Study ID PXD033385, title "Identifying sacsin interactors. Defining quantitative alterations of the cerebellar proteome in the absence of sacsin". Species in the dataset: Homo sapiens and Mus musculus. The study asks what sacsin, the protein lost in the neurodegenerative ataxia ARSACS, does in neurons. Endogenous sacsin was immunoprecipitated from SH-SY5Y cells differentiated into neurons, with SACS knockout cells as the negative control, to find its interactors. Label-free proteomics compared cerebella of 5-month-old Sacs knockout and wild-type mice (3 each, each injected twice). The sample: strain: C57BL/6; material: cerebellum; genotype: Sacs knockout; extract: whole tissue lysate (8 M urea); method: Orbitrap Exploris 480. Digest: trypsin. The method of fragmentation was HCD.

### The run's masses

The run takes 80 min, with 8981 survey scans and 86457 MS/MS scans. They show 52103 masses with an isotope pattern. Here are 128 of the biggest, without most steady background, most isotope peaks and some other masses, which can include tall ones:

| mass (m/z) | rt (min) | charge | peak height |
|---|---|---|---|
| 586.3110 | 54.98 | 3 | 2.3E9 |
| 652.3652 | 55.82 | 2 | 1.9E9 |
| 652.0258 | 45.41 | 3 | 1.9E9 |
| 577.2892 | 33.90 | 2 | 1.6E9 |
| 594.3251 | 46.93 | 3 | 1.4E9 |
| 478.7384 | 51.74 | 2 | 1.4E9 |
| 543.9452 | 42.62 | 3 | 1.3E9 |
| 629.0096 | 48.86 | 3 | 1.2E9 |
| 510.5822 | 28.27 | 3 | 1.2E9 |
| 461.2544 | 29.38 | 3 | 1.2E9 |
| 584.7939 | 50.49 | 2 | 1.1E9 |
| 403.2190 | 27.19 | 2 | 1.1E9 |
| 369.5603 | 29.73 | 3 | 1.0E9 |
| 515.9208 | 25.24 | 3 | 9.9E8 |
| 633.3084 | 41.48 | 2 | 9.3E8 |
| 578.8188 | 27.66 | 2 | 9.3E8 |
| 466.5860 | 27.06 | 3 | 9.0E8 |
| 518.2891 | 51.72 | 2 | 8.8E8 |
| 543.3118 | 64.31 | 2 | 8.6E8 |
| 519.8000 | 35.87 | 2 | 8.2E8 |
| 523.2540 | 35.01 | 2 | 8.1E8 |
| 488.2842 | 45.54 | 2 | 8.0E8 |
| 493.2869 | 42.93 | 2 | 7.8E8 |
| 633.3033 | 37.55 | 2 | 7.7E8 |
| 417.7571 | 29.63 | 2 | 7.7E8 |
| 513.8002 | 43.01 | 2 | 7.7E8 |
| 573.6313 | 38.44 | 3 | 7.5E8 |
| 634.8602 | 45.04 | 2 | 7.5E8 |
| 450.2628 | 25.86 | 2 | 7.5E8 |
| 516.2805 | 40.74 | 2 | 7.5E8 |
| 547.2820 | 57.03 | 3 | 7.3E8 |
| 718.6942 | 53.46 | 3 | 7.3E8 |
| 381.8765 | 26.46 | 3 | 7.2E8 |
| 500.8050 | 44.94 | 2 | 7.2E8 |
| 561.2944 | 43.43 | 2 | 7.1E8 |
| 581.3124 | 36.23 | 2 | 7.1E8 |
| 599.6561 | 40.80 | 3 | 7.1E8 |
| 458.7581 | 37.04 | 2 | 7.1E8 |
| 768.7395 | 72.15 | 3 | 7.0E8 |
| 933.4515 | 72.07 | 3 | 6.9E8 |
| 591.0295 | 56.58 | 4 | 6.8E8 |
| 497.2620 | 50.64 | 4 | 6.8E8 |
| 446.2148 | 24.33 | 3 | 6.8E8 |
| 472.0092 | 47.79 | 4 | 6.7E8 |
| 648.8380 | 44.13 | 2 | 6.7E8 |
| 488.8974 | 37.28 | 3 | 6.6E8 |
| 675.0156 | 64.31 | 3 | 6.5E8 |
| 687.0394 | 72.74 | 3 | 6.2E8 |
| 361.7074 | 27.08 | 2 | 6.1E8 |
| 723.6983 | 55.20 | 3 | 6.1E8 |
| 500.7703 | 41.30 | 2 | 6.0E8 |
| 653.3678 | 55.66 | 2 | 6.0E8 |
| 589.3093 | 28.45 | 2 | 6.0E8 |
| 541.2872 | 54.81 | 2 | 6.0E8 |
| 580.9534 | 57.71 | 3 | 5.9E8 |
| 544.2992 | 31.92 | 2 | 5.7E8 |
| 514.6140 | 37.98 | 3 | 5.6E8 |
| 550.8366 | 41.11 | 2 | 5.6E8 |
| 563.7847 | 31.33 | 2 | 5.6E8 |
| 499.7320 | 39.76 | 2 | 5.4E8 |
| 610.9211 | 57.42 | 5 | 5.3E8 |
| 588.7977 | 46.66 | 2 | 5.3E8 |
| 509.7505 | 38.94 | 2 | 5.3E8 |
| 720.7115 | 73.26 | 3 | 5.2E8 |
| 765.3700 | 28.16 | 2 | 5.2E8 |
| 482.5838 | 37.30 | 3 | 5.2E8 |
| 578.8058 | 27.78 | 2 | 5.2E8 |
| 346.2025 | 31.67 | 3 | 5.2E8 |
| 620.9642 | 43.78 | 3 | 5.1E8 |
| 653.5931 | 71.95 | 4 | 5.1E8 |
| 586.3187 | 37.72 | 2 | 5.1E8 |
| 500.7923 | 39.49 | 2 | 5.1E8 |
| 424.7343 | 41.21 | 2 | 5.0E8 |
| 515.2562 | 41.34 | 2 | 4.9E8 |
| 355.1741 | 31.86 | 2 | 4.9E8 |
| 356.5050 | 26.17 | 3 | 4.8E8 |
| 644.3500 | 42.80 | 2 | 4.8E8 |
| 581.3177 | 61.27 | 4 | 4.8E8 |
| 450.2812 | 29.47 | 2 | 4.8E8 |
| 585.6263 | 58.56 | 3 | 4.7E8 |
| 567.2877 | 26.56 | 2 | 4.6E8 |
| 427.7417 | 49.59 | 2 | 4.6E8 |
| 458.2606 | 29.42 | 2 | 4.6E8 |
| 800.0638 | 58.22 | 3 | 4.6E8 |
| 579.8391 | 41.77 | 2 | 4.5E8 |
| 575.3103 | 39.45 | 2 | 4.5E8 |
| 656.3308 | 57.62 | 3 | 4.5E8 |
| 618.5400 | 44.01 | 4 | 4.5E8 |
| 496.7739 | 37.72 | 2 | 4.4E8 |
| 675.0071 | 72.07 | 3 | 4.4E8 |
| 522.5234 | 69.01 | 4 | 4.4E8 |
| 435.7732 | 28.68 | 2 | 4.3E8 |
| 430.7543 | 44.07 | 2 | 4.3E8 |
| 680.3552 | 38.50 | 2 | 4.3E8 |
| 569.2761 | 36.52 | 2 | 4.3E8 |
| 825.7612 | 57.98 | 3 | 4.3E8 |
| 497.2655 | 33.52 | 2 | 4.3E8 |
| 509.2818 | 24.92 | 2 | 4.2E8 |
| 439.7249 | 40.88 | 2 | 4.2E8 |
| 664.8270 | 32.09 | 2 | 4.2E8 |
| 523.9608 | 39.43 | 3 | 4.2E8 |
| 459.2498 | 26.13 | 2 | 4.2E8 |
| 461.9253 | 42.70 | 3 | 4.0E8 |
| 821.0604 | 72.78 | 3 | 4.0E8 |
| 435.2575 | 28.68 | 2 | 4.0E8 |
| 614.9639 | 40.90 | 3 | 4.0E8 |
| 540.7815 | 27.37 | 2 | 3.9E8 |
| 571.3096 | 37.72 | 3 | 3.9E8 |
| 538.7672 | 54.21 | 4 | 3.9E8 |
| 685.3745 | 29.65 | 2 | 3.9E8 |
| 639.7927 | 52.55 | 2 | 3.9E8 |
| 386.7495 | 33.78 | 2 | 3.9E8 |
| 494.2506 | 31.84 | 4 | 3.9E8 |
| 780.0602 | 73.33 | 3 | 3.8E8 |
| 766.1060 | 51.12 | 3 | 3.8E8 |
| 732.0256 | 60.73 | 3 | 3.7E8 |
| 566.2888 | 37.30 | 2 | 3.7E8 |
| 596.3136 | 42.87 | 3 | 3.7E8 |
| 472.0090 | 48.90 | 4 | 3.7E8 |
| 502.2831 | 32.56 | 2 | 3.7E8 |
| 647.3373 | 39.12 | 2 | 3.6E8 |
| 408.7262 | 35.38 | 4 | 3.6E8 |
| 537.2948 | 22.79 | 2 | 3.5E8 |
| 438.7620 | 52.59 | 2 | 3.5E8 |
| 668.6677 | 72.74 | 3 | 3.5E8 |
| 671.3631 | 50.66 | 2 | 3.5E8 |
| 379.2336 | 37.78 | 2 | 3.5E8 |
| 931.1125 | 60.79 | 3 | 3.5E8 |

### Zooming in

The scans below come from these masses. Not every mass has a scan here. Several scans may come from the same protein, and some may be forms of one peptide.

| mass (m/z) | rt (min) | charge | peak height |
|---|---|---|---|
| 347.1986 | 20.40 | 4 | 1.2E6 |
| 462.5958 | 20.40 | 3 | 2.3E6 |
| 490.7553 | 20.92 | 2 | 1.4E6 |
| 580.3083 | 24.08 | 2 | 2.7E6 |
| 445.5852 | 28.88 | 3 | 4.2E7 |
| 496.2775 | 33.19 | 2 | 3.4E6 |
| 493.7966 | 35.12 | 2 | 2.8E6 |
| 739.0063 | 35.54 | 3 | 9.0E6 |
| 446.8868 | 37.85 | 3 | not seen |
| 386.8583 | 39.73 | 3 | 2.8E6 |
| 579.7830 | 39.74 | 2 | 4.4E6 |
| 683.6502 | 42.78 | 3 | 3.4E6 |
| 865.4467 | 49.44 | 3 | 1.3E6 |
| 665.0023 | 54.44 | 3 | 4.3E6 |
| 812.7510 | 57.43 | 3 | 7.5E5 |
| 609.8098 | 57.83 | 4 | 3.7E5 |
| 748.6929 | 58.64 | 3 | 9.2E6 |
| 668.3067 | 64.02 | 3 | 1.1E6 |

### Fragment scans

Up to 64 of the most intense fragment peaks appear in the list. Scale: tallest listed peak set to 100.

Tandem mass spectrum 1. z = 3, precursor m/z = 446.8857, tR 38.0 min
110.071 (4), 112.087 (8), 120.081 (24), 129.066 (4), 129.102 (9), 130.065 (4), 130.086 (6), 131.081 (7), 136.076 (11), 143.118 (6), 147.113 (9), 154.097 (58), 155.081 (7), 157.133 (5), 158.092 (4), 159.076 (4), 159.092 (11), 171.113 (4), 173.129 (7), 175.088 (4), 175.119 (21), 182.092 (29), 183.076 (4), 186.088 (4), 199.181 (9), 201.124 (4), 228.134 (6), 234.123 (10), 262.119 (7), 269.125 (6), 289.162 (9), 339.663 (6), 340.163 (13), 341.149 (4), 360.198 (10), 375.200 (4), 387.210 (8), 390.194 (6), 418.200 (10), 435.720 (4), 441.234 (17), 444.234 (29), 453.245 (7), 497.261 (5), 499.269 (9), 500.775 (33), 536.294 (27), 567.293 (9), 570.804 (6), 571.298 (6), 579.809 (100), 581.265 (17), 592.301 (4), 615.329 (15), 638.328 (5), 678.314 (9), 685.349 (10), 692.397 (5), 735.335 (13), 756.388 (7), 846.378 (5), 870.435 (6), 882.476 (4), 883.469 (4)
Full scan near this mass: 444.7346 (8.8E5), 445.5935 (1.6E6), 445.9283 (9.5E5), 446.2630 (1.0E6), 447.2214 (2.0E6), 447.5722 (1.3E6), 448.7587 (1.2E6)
Best candidate: NFITQGPYENR
Confidence: 99%
Fragment matches:
120.081: immonium F
175.119: y1
581.265: y4
735.335: y6
136.076: immonium Y
234.123: a2
418.200: y3
289.162: y2
678.314: y5
112.087: immonium R-NH3
262.119: b2
339.663: y5 2+
846.378: y7-NH3
375.200: b3
158.092: y1-NH3

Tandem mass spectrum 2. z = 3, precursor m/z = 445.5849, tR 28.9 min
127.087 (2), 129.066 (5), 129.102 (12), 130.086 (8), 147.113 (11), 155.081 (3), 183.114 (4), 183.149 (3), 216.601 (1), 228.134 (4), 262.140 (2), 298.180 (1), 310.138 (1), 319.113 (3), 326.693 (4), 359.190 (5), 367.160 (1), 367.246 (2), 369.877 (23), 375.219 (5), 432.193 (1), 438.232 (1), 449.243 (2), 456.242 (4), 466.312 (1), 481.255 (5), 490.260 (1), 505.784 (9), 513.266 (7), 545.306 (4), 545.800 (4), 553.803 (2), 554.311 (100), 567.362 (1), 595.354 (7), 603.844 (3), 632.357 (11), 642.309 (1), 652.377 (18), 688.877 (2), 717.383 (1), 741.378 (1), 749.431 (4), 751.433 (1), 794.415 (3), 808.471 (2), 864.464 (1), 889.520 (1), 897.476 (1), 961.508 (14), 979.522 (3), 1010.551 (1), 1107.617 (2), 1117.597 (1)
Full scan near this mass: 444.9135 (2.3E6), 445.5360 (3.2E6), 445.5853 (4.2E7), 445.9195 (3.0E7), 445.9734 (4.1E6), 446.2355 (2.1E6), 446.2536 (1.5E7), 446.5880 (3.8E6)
Best candidate: AGVPLRVEGPPDK
Confidence: 99%
Fragment matches:
554.311: y10 2+
369.877: y10 3+
652.377: int PLRVEG
129.102: y1-H2O
632.357: y12 2+
147.113: y1
505.784: y9 2+
130.086: y1-NH3
595.354: int PLRVE
513.266: y5
359.190: y3
129.066: b2
545.800: y10-NH3 2+
228.134: b3
545.306: y10-H2O 2+
456.242: y4
603.844: y11 2+
155.081: int GP
449.243: y8 2+
367.246: int PLR
1107.617: y10
262.140: y2
127.087: int GP-CO
741.378: y7
897.476: y8
310.138: int PPD
642.309: y6
466.312: int VPLR
367.160: int GPPD
438.232: y4-H2O

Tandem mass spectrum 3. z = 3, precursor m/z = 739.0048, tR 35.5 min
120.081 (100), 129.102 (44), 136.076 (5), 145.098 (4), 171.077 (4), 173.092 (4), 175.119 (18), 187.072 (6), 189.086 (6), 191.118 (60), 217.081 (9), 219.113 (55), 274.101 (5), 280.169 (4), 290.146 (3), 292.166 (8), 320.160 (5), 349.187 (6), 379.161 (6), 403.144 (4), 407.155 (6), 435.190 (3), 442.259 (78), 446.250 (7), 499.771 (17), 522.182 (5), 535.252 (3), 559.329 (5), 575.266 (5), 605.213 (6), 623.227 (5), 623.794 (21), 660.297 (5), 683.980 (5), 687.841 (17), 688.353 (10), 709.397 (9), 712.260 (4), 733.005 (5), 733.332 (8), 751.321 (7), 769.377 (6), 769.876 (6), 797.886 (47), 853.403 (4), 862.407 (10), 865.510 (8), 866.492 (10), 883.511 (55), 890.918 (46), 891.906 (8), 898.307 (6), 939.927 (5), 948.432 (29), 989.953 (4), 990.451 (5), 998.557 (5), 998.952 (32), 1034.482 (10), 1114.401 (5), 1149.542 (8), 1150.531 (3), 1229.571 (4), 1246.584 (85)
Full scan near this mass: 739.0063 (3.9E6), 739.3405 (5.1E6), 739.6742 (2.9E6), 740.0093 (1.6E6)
Best candidate: FATDGEGYKPC(+47.98)DPQVIRDR
Confidence: 90%
Fragment matches:
120.081: immonium F
1246.584: y10
442.259: y7 2+
191.118: a2
883.511: y7
219.113: b2
797.886: y13 2+
890.918: y15 2+
998.952: y17 2+
948.432: y16 2+
623.794: y10 2+
175.119: y1
499.771: y8 2+
687.841: y11 2+
862.407: y14 2+
866.492: y7-NH3
1034.482: y18 2+
709.397: int PQVIRD
217.081: int TD
733.332: precursor-NH3 3+
1149.542: y9
292.166: a3
446.250: y3
349.187: int GYK
407.155: int GEGY
769.876: y12 2+ isotope
189.086: int TD-CO
769.377: y12 2+
187.072: int GE
559.329: y4
990.451: y17-NH3 2+
274.101: int TDG
320.160: b3
939.927: y16-NH3 2+
136.076: immonium Y
733.005: precursor-H2O 3+
575.266: y9 2+
853.403: y14-H2O 2+
173.092: int AT
280.169: y4 2+
403.144: int TDGE
145.098: int AT-CO
989.953: y17-H2O 2+
290.146: y2
435.190: b4

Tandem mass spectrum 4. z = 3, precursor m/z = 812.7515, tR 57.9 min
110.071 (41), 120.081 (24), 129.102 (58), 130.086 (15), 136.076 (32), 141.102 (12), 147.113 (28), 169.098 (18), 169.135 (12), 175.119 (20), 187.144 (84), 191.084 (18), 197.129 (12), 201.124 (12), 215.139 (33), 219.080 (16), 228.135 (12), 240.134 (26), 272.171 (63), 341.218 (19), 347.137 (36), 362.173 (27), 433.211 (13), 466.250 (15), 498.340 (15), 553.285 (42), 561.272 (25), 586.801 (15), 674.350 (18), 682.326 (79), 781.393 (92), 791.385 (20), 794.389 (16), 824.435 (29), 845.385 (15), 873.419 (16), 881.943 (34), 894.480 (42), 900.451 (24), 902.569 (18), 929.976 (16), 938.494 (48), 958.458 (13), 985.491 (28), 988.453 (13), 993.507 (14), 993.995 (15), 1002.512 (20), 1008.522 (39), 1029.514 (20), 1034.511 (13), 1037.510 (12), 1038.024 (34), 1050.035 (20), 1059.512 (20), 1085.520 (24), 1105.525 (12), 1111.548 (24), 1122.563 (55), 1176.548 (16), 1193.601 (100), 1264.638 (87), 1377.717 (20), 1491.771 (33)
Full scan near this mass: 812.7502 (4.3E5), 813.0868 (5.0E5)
Best candidate: TLM(+15.99)AQIDGVNLAANNLVESGHPR
Confidence: 90%
Fragment matches:
1193.601: y11
781.393: y7
1264.638: y12
187.144: a2
682.326: y6
272.171: y2
1122.563: y10
938.494: y18 2+
553.285: y5
894.480: y8
110.071: immonium H
1008.522: y9
347.137: int M(+15.99)AQ
1038.024: y20 2+
881.943: y17 2+
215.139: b2
1491.771: y14
824.435: y16 2+
362.173: b3
561.272: b5
1111.548: y21 2+
1029.514: y20-NH3 2+
1059.512: b10
175.119: y1
1002.512: y19 2+
1377.717: y13
191.084: int M(+15.99)A-CO
674.350: b6
873.419: y17-NH3 2+
219.080: int M(+15.99)A
929.976: y18-NH3 2+
466.250: y4
993.995: y19-NH3 2+
993.507: y19-H2O 2+
433.211: b4
1105.525: y10-NH3
197.129: b2-H2O
228.135: int NL

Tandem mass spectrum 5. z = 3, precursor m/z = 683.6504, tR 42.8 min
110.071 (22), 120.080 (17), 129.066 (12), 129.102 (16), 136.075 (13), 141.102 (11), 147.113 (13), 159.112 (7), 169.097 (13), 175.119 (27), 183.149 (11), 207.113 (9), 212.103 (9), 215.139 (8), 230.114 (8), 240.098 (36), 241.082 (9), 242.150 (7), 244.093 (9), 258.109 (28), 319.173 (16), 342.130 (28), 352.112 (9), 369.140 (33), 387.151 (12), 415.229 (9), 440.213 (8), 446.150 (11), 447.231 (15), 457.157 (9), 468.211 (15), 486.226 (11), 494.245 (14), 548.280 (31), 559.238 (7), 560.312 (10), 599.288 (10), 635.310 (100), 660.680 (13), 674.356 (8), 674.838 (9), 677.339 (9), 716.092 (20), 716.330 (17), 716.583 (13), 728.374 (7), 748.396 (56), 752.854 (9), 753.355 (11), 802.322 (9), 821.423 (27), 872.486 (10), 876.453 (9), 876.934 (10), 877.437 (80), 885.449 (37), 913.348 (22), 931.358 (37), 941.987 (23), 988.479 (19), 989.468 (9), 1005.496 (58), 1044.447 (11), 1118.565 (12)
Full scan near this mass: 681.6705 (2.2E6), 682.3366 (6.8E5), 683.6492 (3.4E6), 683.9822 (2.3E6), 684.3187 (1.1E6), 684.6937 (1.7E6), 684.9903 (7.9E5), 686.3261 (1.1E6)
Best candidate: EQEVSDNELQELSTQGSR
Confidence: 99%
Fragment matches:
635.310: y6
877.437: y8
1005.496: y9
748.396: y7
931.358: b8
240.098: b2-H2O
369.140: b3-H2O
548.280: y5
258.109: b2
175.119: y1
913.348: b8-H2O
319.173: y3
447.231: y4
468.211: b4-H2O
494.245: y9-H2O 2+
387.151: b3
1044.447: b9
446.150: int SDNE
241.082: b2-NH3
802.322: b7
244.093: int NE
230.114: a2
242.150: int LQ

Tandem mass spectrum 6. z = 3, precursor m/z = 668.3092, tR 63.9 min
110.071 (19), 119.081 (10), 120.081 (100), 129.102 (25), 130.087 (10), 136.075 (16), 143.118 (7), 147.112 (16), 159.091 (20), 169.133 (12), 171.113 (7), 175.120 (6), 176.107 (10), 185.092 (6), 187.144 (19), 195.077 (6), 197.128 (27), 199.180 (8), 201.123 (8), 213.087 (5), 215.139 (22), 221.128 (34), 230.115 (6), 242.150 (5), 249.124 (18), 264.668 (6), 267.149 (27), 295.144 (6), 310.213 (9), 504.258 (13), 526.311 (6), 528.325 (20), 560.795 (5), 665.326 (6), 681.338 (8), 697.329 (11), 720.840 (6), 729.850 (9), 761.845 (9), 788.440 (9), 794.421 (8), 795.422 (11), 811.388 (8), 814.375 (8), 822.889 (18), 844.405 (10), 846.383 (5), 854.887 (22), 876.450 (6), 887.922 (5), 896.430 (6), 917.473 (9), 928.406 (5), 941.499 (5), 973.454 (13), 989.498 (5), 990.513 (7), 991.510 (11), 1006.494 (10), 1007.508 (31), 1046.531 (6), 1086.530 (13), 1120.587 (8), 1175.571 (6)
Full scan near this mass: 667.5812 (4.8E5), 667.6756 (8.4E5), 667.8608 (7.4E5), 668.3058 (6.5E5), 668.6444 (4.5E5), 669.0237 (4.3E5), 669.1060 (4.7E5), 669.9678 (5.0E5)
Best candidate: FFWEM(+15.99)AEEEGWIREK
Confidence: 90%
Fragment matches:
120.081: immonium F
267.149: a2
129.102: y1-H2O
854.887: y13 2+
159.091: immonium W
822.889: y13-CH4SO 2+
147.112: y1
697.329: y11 2+
130.087: y1-NH3
788.440: y6
917.473: y7
761.845: y12 2+
729.850: y12-CH4SO 2+
1046.531: y8
295.144: b2
665.326: y11-CH4SO 2+
1175.571: y9
928.406: y14 2+
846.383: y13-NH3 2+

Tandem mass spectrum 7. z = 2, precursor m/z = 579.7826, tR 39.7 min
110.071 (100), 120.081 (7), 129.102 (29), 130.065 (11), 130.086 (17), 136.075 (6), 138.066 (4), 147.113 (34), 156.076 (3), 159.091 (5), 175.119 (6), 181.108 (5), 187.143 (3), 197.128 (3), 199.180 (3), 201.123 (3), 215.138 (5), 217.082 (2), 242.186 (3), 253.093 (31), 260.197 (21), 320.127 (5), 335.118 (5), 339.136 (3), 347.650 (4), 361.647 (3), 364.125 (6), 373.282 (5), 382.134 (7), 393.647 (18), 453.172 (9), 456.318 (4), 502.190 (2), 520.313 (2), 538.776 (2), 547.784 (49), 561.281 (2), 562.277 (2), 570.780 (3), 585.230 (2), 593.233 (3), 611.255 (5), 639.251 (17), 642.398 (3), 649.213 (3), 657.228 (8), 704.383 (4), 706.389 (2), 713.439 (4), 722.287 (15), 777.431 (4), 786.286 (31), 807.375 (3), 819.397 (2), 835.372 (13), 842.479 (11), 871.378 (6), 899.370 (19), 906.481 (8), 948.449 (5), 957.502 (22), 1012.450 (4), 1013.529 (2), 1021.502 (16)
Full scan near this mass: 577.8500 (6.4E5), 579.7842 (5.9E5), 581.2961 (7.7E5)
Best candidate: HDEAWM(+15.99)ILK
Confidence: 99%
Fragment matches:
110.071: immonium H
547.784: precursor-CH4SO 2+
147.113: y1
786.286: b6
253.093: b2
129.102: y1-H2O
957.502: y8-CH4SO
260.197: y2
899.370: b7
393.647: b6 2+
639.251: b5
130.086: y1-NH3
1021.502: y8
722.287: b6-CH4SO
835.372: b7-CH4SO
842.479: y7-CH4SO
453.172: b4
906.481: y7
382.134: b3
871.378: a7
364.125: b3-H2O
373.282: y3
611.255: a5
320.127: b5 2+
159.091: immonium W
456.318: y4-CH4SO
1012.450: b8
777.431: y6
570.780: precursor-H2O 2+
242.186: y2-H2O
642.398: y5-CH4SO
520.313: y4
502.190: int DEAW
706.389: y5

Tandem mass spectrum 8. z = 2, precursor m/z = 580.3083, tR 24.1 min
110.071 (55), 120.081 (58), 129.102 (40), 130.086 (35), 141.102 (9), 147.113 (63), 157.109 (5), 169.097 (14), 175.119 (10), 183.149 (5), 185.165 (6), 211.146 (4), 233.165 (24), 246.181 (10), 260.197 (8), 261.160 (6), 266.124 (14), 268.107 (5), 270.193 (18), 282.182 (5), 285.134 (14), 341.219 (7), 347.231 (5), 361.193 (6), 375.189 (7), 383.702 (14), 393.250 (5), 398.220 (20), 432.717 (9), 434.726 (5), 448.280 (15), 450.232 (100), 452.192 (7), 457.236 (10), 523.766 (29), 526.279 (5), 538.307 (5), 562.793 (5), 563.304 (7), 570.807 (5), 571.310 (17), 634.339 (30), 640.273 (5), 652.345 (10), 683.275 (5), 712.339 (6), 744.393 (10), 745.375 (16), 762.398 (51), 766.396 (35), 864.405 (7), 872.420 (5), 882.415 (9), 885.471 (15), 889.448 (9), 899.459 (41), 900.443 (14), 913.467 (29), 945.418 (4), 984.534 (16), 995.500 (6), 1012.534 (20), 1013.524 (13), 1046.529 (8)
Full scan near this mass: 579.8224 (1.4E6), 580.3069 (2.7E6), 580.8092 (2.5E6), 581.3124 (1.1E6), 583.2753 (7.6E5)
Best candidate: IFHQADTSLK
Confidence: 99%
Fragment matches:
450.232: y8 2+
147.113: y1
120.081: immonium F
110.071: immonium H
762.398: y7
899.459: y8
129.102: y1-H2O
130.086: y1-NH3
634.339: y6
523.766: y9 2+
233.165: a2
398.220: b3
571.310: precursor-H2O 2+
745.375: y7-NH3
448.280: y4
266.124: int HQ
285.134: int FH
744.393: y7-H2O
882.415: b8-H2O
1046.529: y9
260.197: y2
563.304: y5
452.192: int HQAD
712.339: b6
261.160: b2
995.500: b9-H2O
526.279: b4
347.231: y3

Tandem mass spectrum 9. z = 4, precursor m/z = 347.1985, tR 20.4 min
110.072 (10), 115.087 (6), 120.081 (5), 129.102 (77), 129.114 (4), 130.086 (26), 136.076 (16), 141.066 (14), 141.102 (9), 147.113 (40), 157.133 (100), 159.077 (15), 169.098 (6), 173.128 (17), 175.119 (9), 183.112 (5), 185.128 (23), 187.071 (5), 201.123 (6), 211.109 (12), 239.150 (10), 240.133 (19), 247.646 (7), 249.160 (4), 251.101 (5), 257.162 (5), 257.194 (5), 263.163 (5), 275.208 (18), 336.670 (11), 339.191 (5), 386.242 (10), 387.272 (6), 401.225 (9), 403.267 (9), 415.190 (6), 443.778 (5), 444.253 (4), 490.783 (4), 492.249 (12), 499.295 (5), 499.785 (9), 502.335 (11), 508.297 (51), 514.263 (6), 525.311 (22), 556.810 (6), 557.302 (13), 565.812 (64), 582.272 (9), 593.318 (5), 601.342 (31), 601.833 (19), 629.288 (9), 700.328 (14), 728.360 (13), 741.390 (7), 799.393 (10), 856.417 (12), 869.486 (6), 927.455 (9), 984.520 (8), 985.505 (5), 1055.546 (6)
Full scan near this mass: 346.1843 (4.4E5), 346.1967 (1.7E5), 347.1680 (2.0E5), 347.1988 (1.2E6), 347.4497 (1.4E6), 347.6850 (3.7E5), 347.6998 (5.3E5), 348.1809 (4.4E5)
Best candidate: ALADEREVVQKK
Confidence: 99%
Fragment matches:
157.133: a2
129.102: y1-H2O
565.812: y9 2+
508.297: y8 2+
147.113: y1
130.086: y1-NH3
185.128: b2
275.208: y2
159.077: int AD-CO
557.302: y9-NH3 2+
502.335: y4
386.242: y3-NH3
403.267: y3
401.225: y10 3+
499.785: y8-NH3 2+
514.263: int EREV
556.810: y9-H2O 2+
187.071: int AD
499.295: y8-H2O 2+
443.778: y7 2+
257.162: int QK
129.114: immonium R

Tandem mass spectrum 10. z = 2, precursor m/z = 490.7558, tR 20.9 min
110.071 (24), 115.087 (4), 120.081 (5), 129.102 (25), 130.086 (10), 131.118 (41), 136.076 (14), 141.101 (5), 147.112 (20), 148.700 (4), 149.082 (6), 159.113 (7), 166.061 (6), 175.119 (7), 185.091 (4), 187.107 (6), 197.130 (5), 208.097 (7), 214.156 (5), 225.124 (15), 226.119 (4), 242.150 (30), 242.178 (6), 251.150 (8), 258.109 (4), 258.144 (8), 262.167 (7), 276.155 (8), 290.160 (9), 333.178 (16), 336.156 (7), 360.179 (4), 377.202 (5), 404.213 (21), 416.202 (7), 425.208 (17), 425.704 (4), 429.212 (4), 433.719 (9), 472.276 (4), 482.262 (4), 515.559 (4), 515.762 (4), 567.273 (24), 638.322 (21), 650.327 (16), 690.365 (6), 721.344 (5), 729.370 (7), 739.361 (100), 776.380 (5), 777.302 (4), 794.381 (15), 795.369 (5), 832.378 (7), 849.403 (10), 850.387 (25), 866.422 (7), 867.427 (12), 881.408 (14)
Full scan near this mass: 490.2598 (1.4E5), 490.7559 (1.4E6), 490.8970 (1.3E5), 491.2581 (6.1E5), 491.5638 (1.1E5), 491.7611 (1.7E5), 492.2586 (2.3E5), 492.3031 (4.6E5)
Best candidate: LQTAYAGEK
Confidence: 99%
Fragment matches:
739.361: y7
242.150: b2
850.387: y8-NH3
129.102: y1-H2O
567.273: y5
404.213: y4
638.322: y6
147.112: y1
425.208: y8-H2O 2+
333.178: y3
225.124: b2-NH3
136.076: immonium Y
867.427: y8
849.403: y8-H2O
130.086: y1-NH3
276.155: y2
258.144: y2-H2O
336.156: int TAY
721.344: y7-H2O
214.156: a2
425.704: y8-NH3 2+
258.109: int AGE

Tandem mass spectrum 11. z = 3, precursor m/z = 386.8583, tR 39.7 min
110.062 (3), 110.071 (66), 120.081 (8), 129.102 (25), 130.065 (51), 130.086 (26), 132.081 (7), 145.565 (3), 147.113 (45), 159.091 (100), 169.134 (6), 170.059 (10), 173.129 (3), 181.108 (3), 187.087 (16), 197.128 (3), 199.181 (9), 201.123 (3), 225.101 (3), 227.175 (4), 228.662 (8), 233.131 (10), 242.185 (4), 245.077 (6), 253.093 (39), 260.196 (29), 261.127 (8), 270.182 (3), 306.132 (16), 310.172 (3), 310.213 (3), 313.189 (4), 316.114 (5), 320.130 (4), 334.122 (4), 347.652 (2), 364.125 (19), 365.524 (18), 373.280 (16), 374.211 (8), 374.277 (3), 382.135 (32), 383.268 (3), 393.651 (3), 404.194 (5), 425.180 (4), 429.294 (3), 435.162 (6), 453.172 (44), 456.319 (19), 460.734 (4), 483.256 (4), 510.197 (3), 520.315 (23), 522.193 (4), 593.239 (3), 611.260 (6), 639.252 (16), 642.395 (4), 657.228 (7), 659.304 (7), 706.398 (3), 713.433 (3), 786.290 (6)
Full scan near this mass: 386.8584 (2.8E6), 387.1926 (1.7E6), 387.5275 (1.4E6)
Same neutral mass as scan 7, at another charge and at about the same time. The peaks in common include scan 7's b5 2+, b6, b6 2+, y1, y2, y3, y4 and y5.
Best candidate: HDEAWM(+15.99)ILK
Confidence: 99%
Fragment matches:
159.091: immonium W
110.071: immonium H
147.113: y1
453.172: b4
253.093: b2
382.135: b3
260.196: y2
130.086: y1-NH3
129.102: y1-H2O
520.315: y4
364.125: b3-H2O
456.319: y4-CH4SO
365.524: precursor-CH4SO 3+
639.252: b5
373.280: y3
233.131: int M(+15.99)I-CO
199.181: int IL-CO
261.127: int M(+15.99)I
374.211: int M(+15.99)IL
435.162: b4-H2O
245.077: int DE
786.290: b6
611.260: a5
316.114: int DEA
227.175: int IL
334.122: int WM(+15.99)
242.185: y2-H2O
425.180: a4
320.130: b5 2+
642.395: y5-CH4SO
706.398: y5
713.433: y6-CH4SO
393.651: b6 2+
225.101: a2

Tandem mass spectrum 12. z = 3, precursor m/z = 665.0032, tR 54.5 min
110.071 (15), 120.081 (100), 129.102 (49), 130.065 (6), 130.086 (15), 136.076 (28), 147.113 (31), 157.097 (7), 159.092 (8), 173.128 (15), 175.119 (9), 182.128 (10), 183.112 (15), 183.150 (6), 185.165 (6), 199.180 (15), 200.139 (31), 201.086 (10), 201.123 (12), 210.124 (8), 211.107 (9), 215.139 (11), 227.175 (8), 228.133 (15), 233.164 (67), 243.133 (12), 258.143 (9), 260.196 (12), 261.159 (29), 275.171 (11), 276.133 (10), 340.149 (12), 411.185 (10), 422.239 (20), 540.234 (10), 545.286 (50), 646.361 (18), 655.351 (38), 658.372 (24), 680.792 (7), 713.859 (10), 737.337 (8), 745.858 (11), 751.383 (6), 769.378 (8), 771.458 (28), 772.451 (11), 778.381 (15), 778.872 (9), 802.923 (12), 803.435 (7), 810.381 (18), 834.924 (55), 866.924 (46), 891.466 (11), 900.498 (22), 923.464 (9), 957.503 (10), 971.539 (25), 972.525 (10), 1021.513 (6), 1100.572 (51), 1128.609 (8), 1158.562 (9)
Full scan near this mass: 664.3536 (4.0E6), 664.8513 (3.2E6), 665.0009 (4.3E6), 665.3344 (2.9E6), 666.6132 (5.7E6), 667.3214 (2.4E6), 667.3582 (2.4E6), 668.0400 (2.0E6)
Against scan 11, this peptide measures about 834.43 Da heavier. Shared peaks include that scan's y1 and y2. Moved by the same mass, divided by the ion's charge: that scan's b5 2+ to 737.337 (b12 2+ here).
Best candidate: FLLEM(+15.99)GKHDEAWM(+15.99)ILK
Confidence: 99%
Fragment matches:
120.081: immonium F
233.164: a2
834.924: y14-CH4SO 2+
129.102: y1-H2O
866.924: y14 2+
147.113: y1
261.159: b2
810.381: y13 2+
778.381: y13-CH4SO 2+
110.071: immonium H
130.086: y1-NH3
260.196: y2
745.858: y12 2+
891.466: y15-CH4SO 2+
713.859: y12-CH4SO 2+
957.503: y8-CH4SO
1158.562: y9
923.464: y15 2+
737.337: b12 2+
159.092: immonium W

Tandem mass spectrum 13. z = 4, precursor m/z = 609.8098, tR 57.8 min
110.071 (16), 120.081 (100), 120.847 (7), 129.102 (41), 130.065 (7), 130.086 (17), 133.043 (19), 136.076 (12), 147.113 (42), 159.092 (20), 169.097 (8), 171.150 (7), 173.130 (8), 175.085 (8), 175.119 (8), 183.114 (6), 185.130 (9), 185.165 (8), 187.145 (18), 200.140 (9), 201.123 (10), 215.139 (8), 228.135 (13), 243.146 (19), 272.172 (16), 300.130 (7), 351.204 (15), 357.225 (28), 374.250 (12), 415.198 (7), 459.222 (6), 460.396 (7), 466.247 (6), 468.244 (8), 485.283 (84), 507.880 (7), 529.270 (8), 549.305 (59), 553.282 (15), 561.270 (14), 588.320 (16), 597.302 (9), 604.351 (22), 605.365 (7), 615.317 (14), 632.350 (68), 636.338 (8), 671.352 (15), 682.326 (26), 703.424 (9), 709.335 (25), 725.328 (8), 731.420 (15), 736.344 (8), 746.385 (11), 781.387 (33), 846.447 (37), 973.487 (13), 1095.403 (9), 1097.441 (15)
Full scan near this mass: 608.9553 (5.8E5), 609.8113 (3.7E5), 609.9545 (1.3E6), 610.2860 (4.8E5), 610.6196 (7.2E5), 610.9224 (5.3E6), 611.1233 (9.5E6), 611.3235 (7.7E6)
The same neutral mass as scan 4, in a different charge state and at about the same time. Recurring here: that scan's b2, b5, y1, y2, y4, y5, y6 and y7.
Best candidate: TLM(+15.99)AQIDGVNLAANNLVESGHPR
Confidence: 90%
Fragment matches:
781.387: y7
682.326: y6
187.145: a2
272.172: y2
110.071: immonium H
553.282: y5
561.270: b5
746.385: y14 2+
597.302: y11 2+
215.139: b2
175.119: y1
415.198: b4-H2O
466.247: y4

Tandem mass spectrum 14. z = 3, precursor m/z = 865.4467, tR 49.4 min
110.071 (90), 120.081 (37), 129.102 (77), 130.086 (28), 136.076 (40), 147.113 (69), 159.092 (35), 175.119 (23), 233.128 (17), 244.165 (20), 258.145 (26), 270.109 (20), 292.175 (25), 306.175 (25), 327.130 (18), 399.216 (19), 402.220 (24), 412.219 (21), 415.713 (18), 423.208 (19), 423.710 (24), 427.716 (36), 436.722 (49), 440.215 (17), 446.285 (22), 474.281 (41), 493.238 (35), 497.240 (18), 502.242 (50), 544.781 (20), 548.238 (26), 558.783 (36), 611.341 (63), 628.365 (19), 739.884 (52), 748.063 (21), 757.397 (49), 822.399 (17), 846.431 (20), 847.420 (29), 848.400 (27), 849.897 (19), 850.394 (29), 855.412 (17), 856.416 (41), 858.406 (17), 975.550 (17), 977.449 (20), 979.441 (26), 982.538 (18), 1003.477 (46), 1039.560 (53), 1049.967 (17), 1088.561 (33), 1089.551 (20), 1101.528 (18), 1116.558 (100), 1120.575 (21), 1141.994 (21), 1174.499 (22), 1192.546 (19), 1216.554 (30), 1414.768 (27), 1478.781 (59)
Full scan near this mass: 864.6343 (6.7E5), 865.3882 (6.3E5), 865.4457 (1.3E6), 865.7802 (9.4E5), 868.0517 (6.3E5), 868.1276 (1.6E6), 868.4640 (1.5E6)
Best candidate: YGGRHTVTMIPGDGIGPELM(+15.99)LHVK
Confidence: 90%
Fragment matches:
1116.558: b10
110.071: immonium H
129.102: y1-H2O
147.113: y1
1039.560: y9
739.884: y14 2+
502.242: b9 2+
436.722: b8 2+
1003.477: b9
136.076: immonium Y
558.783: b10 2+
427.716: b8-H2O 2+
493.238: b9-H2O 2+
1088.561: a10
130.086: y1-NH3
1414.768: y14-CH4SO
270.109: int PGD
982.538: y8
327.130: int PGDG
440.215: int PGDGI

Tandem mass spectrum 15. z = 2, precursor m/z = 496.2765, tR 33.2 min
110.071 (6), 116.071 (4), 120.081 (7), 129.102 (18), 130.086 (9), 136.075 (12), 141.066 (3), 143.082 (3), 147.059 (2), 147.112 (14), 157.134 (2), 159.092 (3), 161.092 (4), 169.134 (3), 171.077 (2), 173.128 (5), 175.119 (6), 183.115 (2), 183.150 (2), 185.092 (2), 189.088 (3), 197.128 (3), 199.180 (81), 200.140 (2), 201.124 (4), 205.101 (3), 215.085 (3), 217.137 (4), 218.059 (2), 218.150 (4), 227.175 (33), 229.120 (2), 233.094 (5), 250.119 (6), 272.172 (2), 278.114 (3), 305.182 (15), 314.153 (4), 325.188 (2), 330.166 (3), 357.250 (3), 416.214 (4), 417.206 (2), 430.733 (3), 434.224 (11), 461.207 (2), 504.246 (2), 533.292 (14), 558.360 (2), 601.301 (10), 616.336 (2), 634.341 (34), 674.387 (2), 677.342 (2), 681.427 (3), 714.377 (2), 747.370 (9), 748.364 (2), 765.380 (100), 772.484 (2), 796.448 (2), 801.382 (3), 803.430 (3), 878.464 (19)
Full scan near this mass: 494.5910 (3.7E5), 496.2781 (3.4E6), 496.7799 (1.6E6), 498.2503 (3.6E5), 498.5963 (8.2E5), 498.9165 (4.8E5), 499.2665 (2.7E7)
Best candidate: LLMTVESAK
Confidence: 99%
Fragment matches:
765.380: y7
199.180: a2
634.341: y6
227.175: b2
878.464: y8
129.102: y1-H2O
305.182: y3
533.292: y5
147.112: y1
434.224: y4
747.370: y7-H2O
130.086: y1-NH3
233.094: int MT
218.150: y2
201.124: y2-NH3
416.214: y4-H2O
205.101: int MT-CO
330.166: int TVE
215.085: int MT-H2O
430.733: y8-H2O 2+
461.207: int MTVE
229.120: int VE
200.140: y2-H2O

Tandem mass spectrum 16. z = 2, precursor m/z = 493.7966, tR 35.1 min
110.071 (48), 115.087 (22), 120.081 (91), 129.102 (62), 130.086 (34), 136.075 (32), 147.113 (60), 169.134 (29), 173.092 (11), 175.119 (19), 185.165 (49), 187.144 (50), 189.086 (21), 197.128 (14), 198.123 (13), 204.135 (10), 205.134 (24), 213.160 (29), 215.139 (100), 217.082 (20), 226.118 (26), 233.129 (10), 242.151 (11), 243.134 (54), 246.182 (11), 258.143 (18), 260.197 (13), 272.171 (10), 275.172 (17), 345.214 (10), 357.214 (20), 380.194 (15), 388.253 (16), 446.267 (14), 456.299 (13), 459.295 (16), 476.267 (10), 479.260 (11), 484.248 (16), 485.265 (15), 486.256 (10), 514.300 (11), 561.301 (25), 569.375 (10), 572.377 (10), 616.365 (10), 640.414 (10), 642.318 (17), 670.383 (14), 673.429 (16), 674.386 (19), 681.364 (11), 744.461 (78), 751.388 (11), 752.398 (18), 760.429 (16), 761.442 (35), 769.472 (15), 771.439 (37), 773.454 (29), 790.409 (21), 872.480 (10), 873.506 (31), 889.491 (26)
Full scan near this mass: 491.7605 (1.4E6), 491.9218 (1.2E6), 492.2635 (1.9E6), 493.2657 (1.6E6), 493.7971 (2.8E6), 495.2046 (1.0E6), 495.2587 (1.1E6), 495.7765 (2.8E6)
Best candidate: LEATLALQK
Confidence: 99%
Fragment matches:
215.139: a2
744.461: y7
129.102: y1-H2O
147.113: y1
243.134: b2
130.086: y1-NH3
873.506: y8
357.214: int ATLA
258.143: y2-NH3
275.172: y2
673.429: y6
459.295: y4
388.253: y3
572.377: y5

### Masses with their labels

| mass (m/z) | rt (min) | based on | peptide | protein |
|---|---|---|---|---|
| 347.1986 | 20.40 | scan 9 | ALADEREVVQKK | Sptb |
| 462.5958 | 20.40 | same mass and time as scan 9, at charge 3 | ALADEREVVQKK | Sptb |
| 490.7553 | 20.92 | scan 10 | LQTAYAGEK | Sptb |
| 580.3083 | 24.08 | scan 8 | IFHQADTSLK | Acsl6 |
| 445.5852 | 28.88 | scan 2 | AGVPLRVEGPPDK | Gdap1 |
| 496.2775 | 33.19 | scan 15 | LLMTVESAK | Setd3 |
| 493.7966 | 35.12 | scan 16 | LEATLALQK | Sptb |
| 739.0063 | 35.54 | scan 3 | FATDGEGYKPC(+47.98)DPQVIRDR | Sptbn1 |
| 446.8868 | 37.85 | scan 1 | NFITQGPYENR | Atp6v1b2 (or a close relative) |
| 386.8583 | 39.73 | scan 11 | HDEAWM(+15.99)ILK | Sv2b (or a close relative) |
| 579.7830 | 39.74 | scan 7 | HDEAWM(+15.99)ILK | Sv2b (or a close relative) |
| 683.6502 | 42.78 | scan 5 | EQEVSDNELQELSTQGSR | Clu |
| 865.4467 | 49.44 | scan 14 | YGGRHTVTMIPGDGIGPELM(+15.99)LHVK | Idh3g |
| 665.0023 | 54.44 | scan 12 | FLLEM(+15.99)GKHDEAWM(+15.99)ILK | Sv2b |
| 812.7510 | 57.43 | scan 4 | TLM(+15.99)AQIDGVNLAANNLVESGHPR | Sptb |
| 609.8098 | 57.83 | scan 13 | TLM(+15.99)AQIDGVNLAANNLVESGHPR | Sptb |
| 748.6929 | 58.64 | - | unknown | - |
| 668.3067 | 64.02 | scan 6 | FFWEM(+15.99)AEEEGWIREK | Sptbn1 |

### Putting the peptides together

- Scans 3 and 6: 2 peptides of Spectrin beta chain, non-erythrocytic 1 (Sptbn1, Q62261). These scans cover residues 594-612 and 643-657 of its 2363 residues.
- Scans 4, 9, 10, 13 and 16: 4 peptides of Spectrin beta chain, erythrocytic (Sptb, P15508). These scans cover residues 47-58, 516-524, 891-913 and 1853-1861 of its 2128 residues.
- Scans 7, 11 and 12: 2 peptides of Synaptic vesicle glycoprotein 2B (Sv2b, Q8BG39). These scans cover residues 303-318 of its 683 residues. 1 of the peptides could also come from a close relative.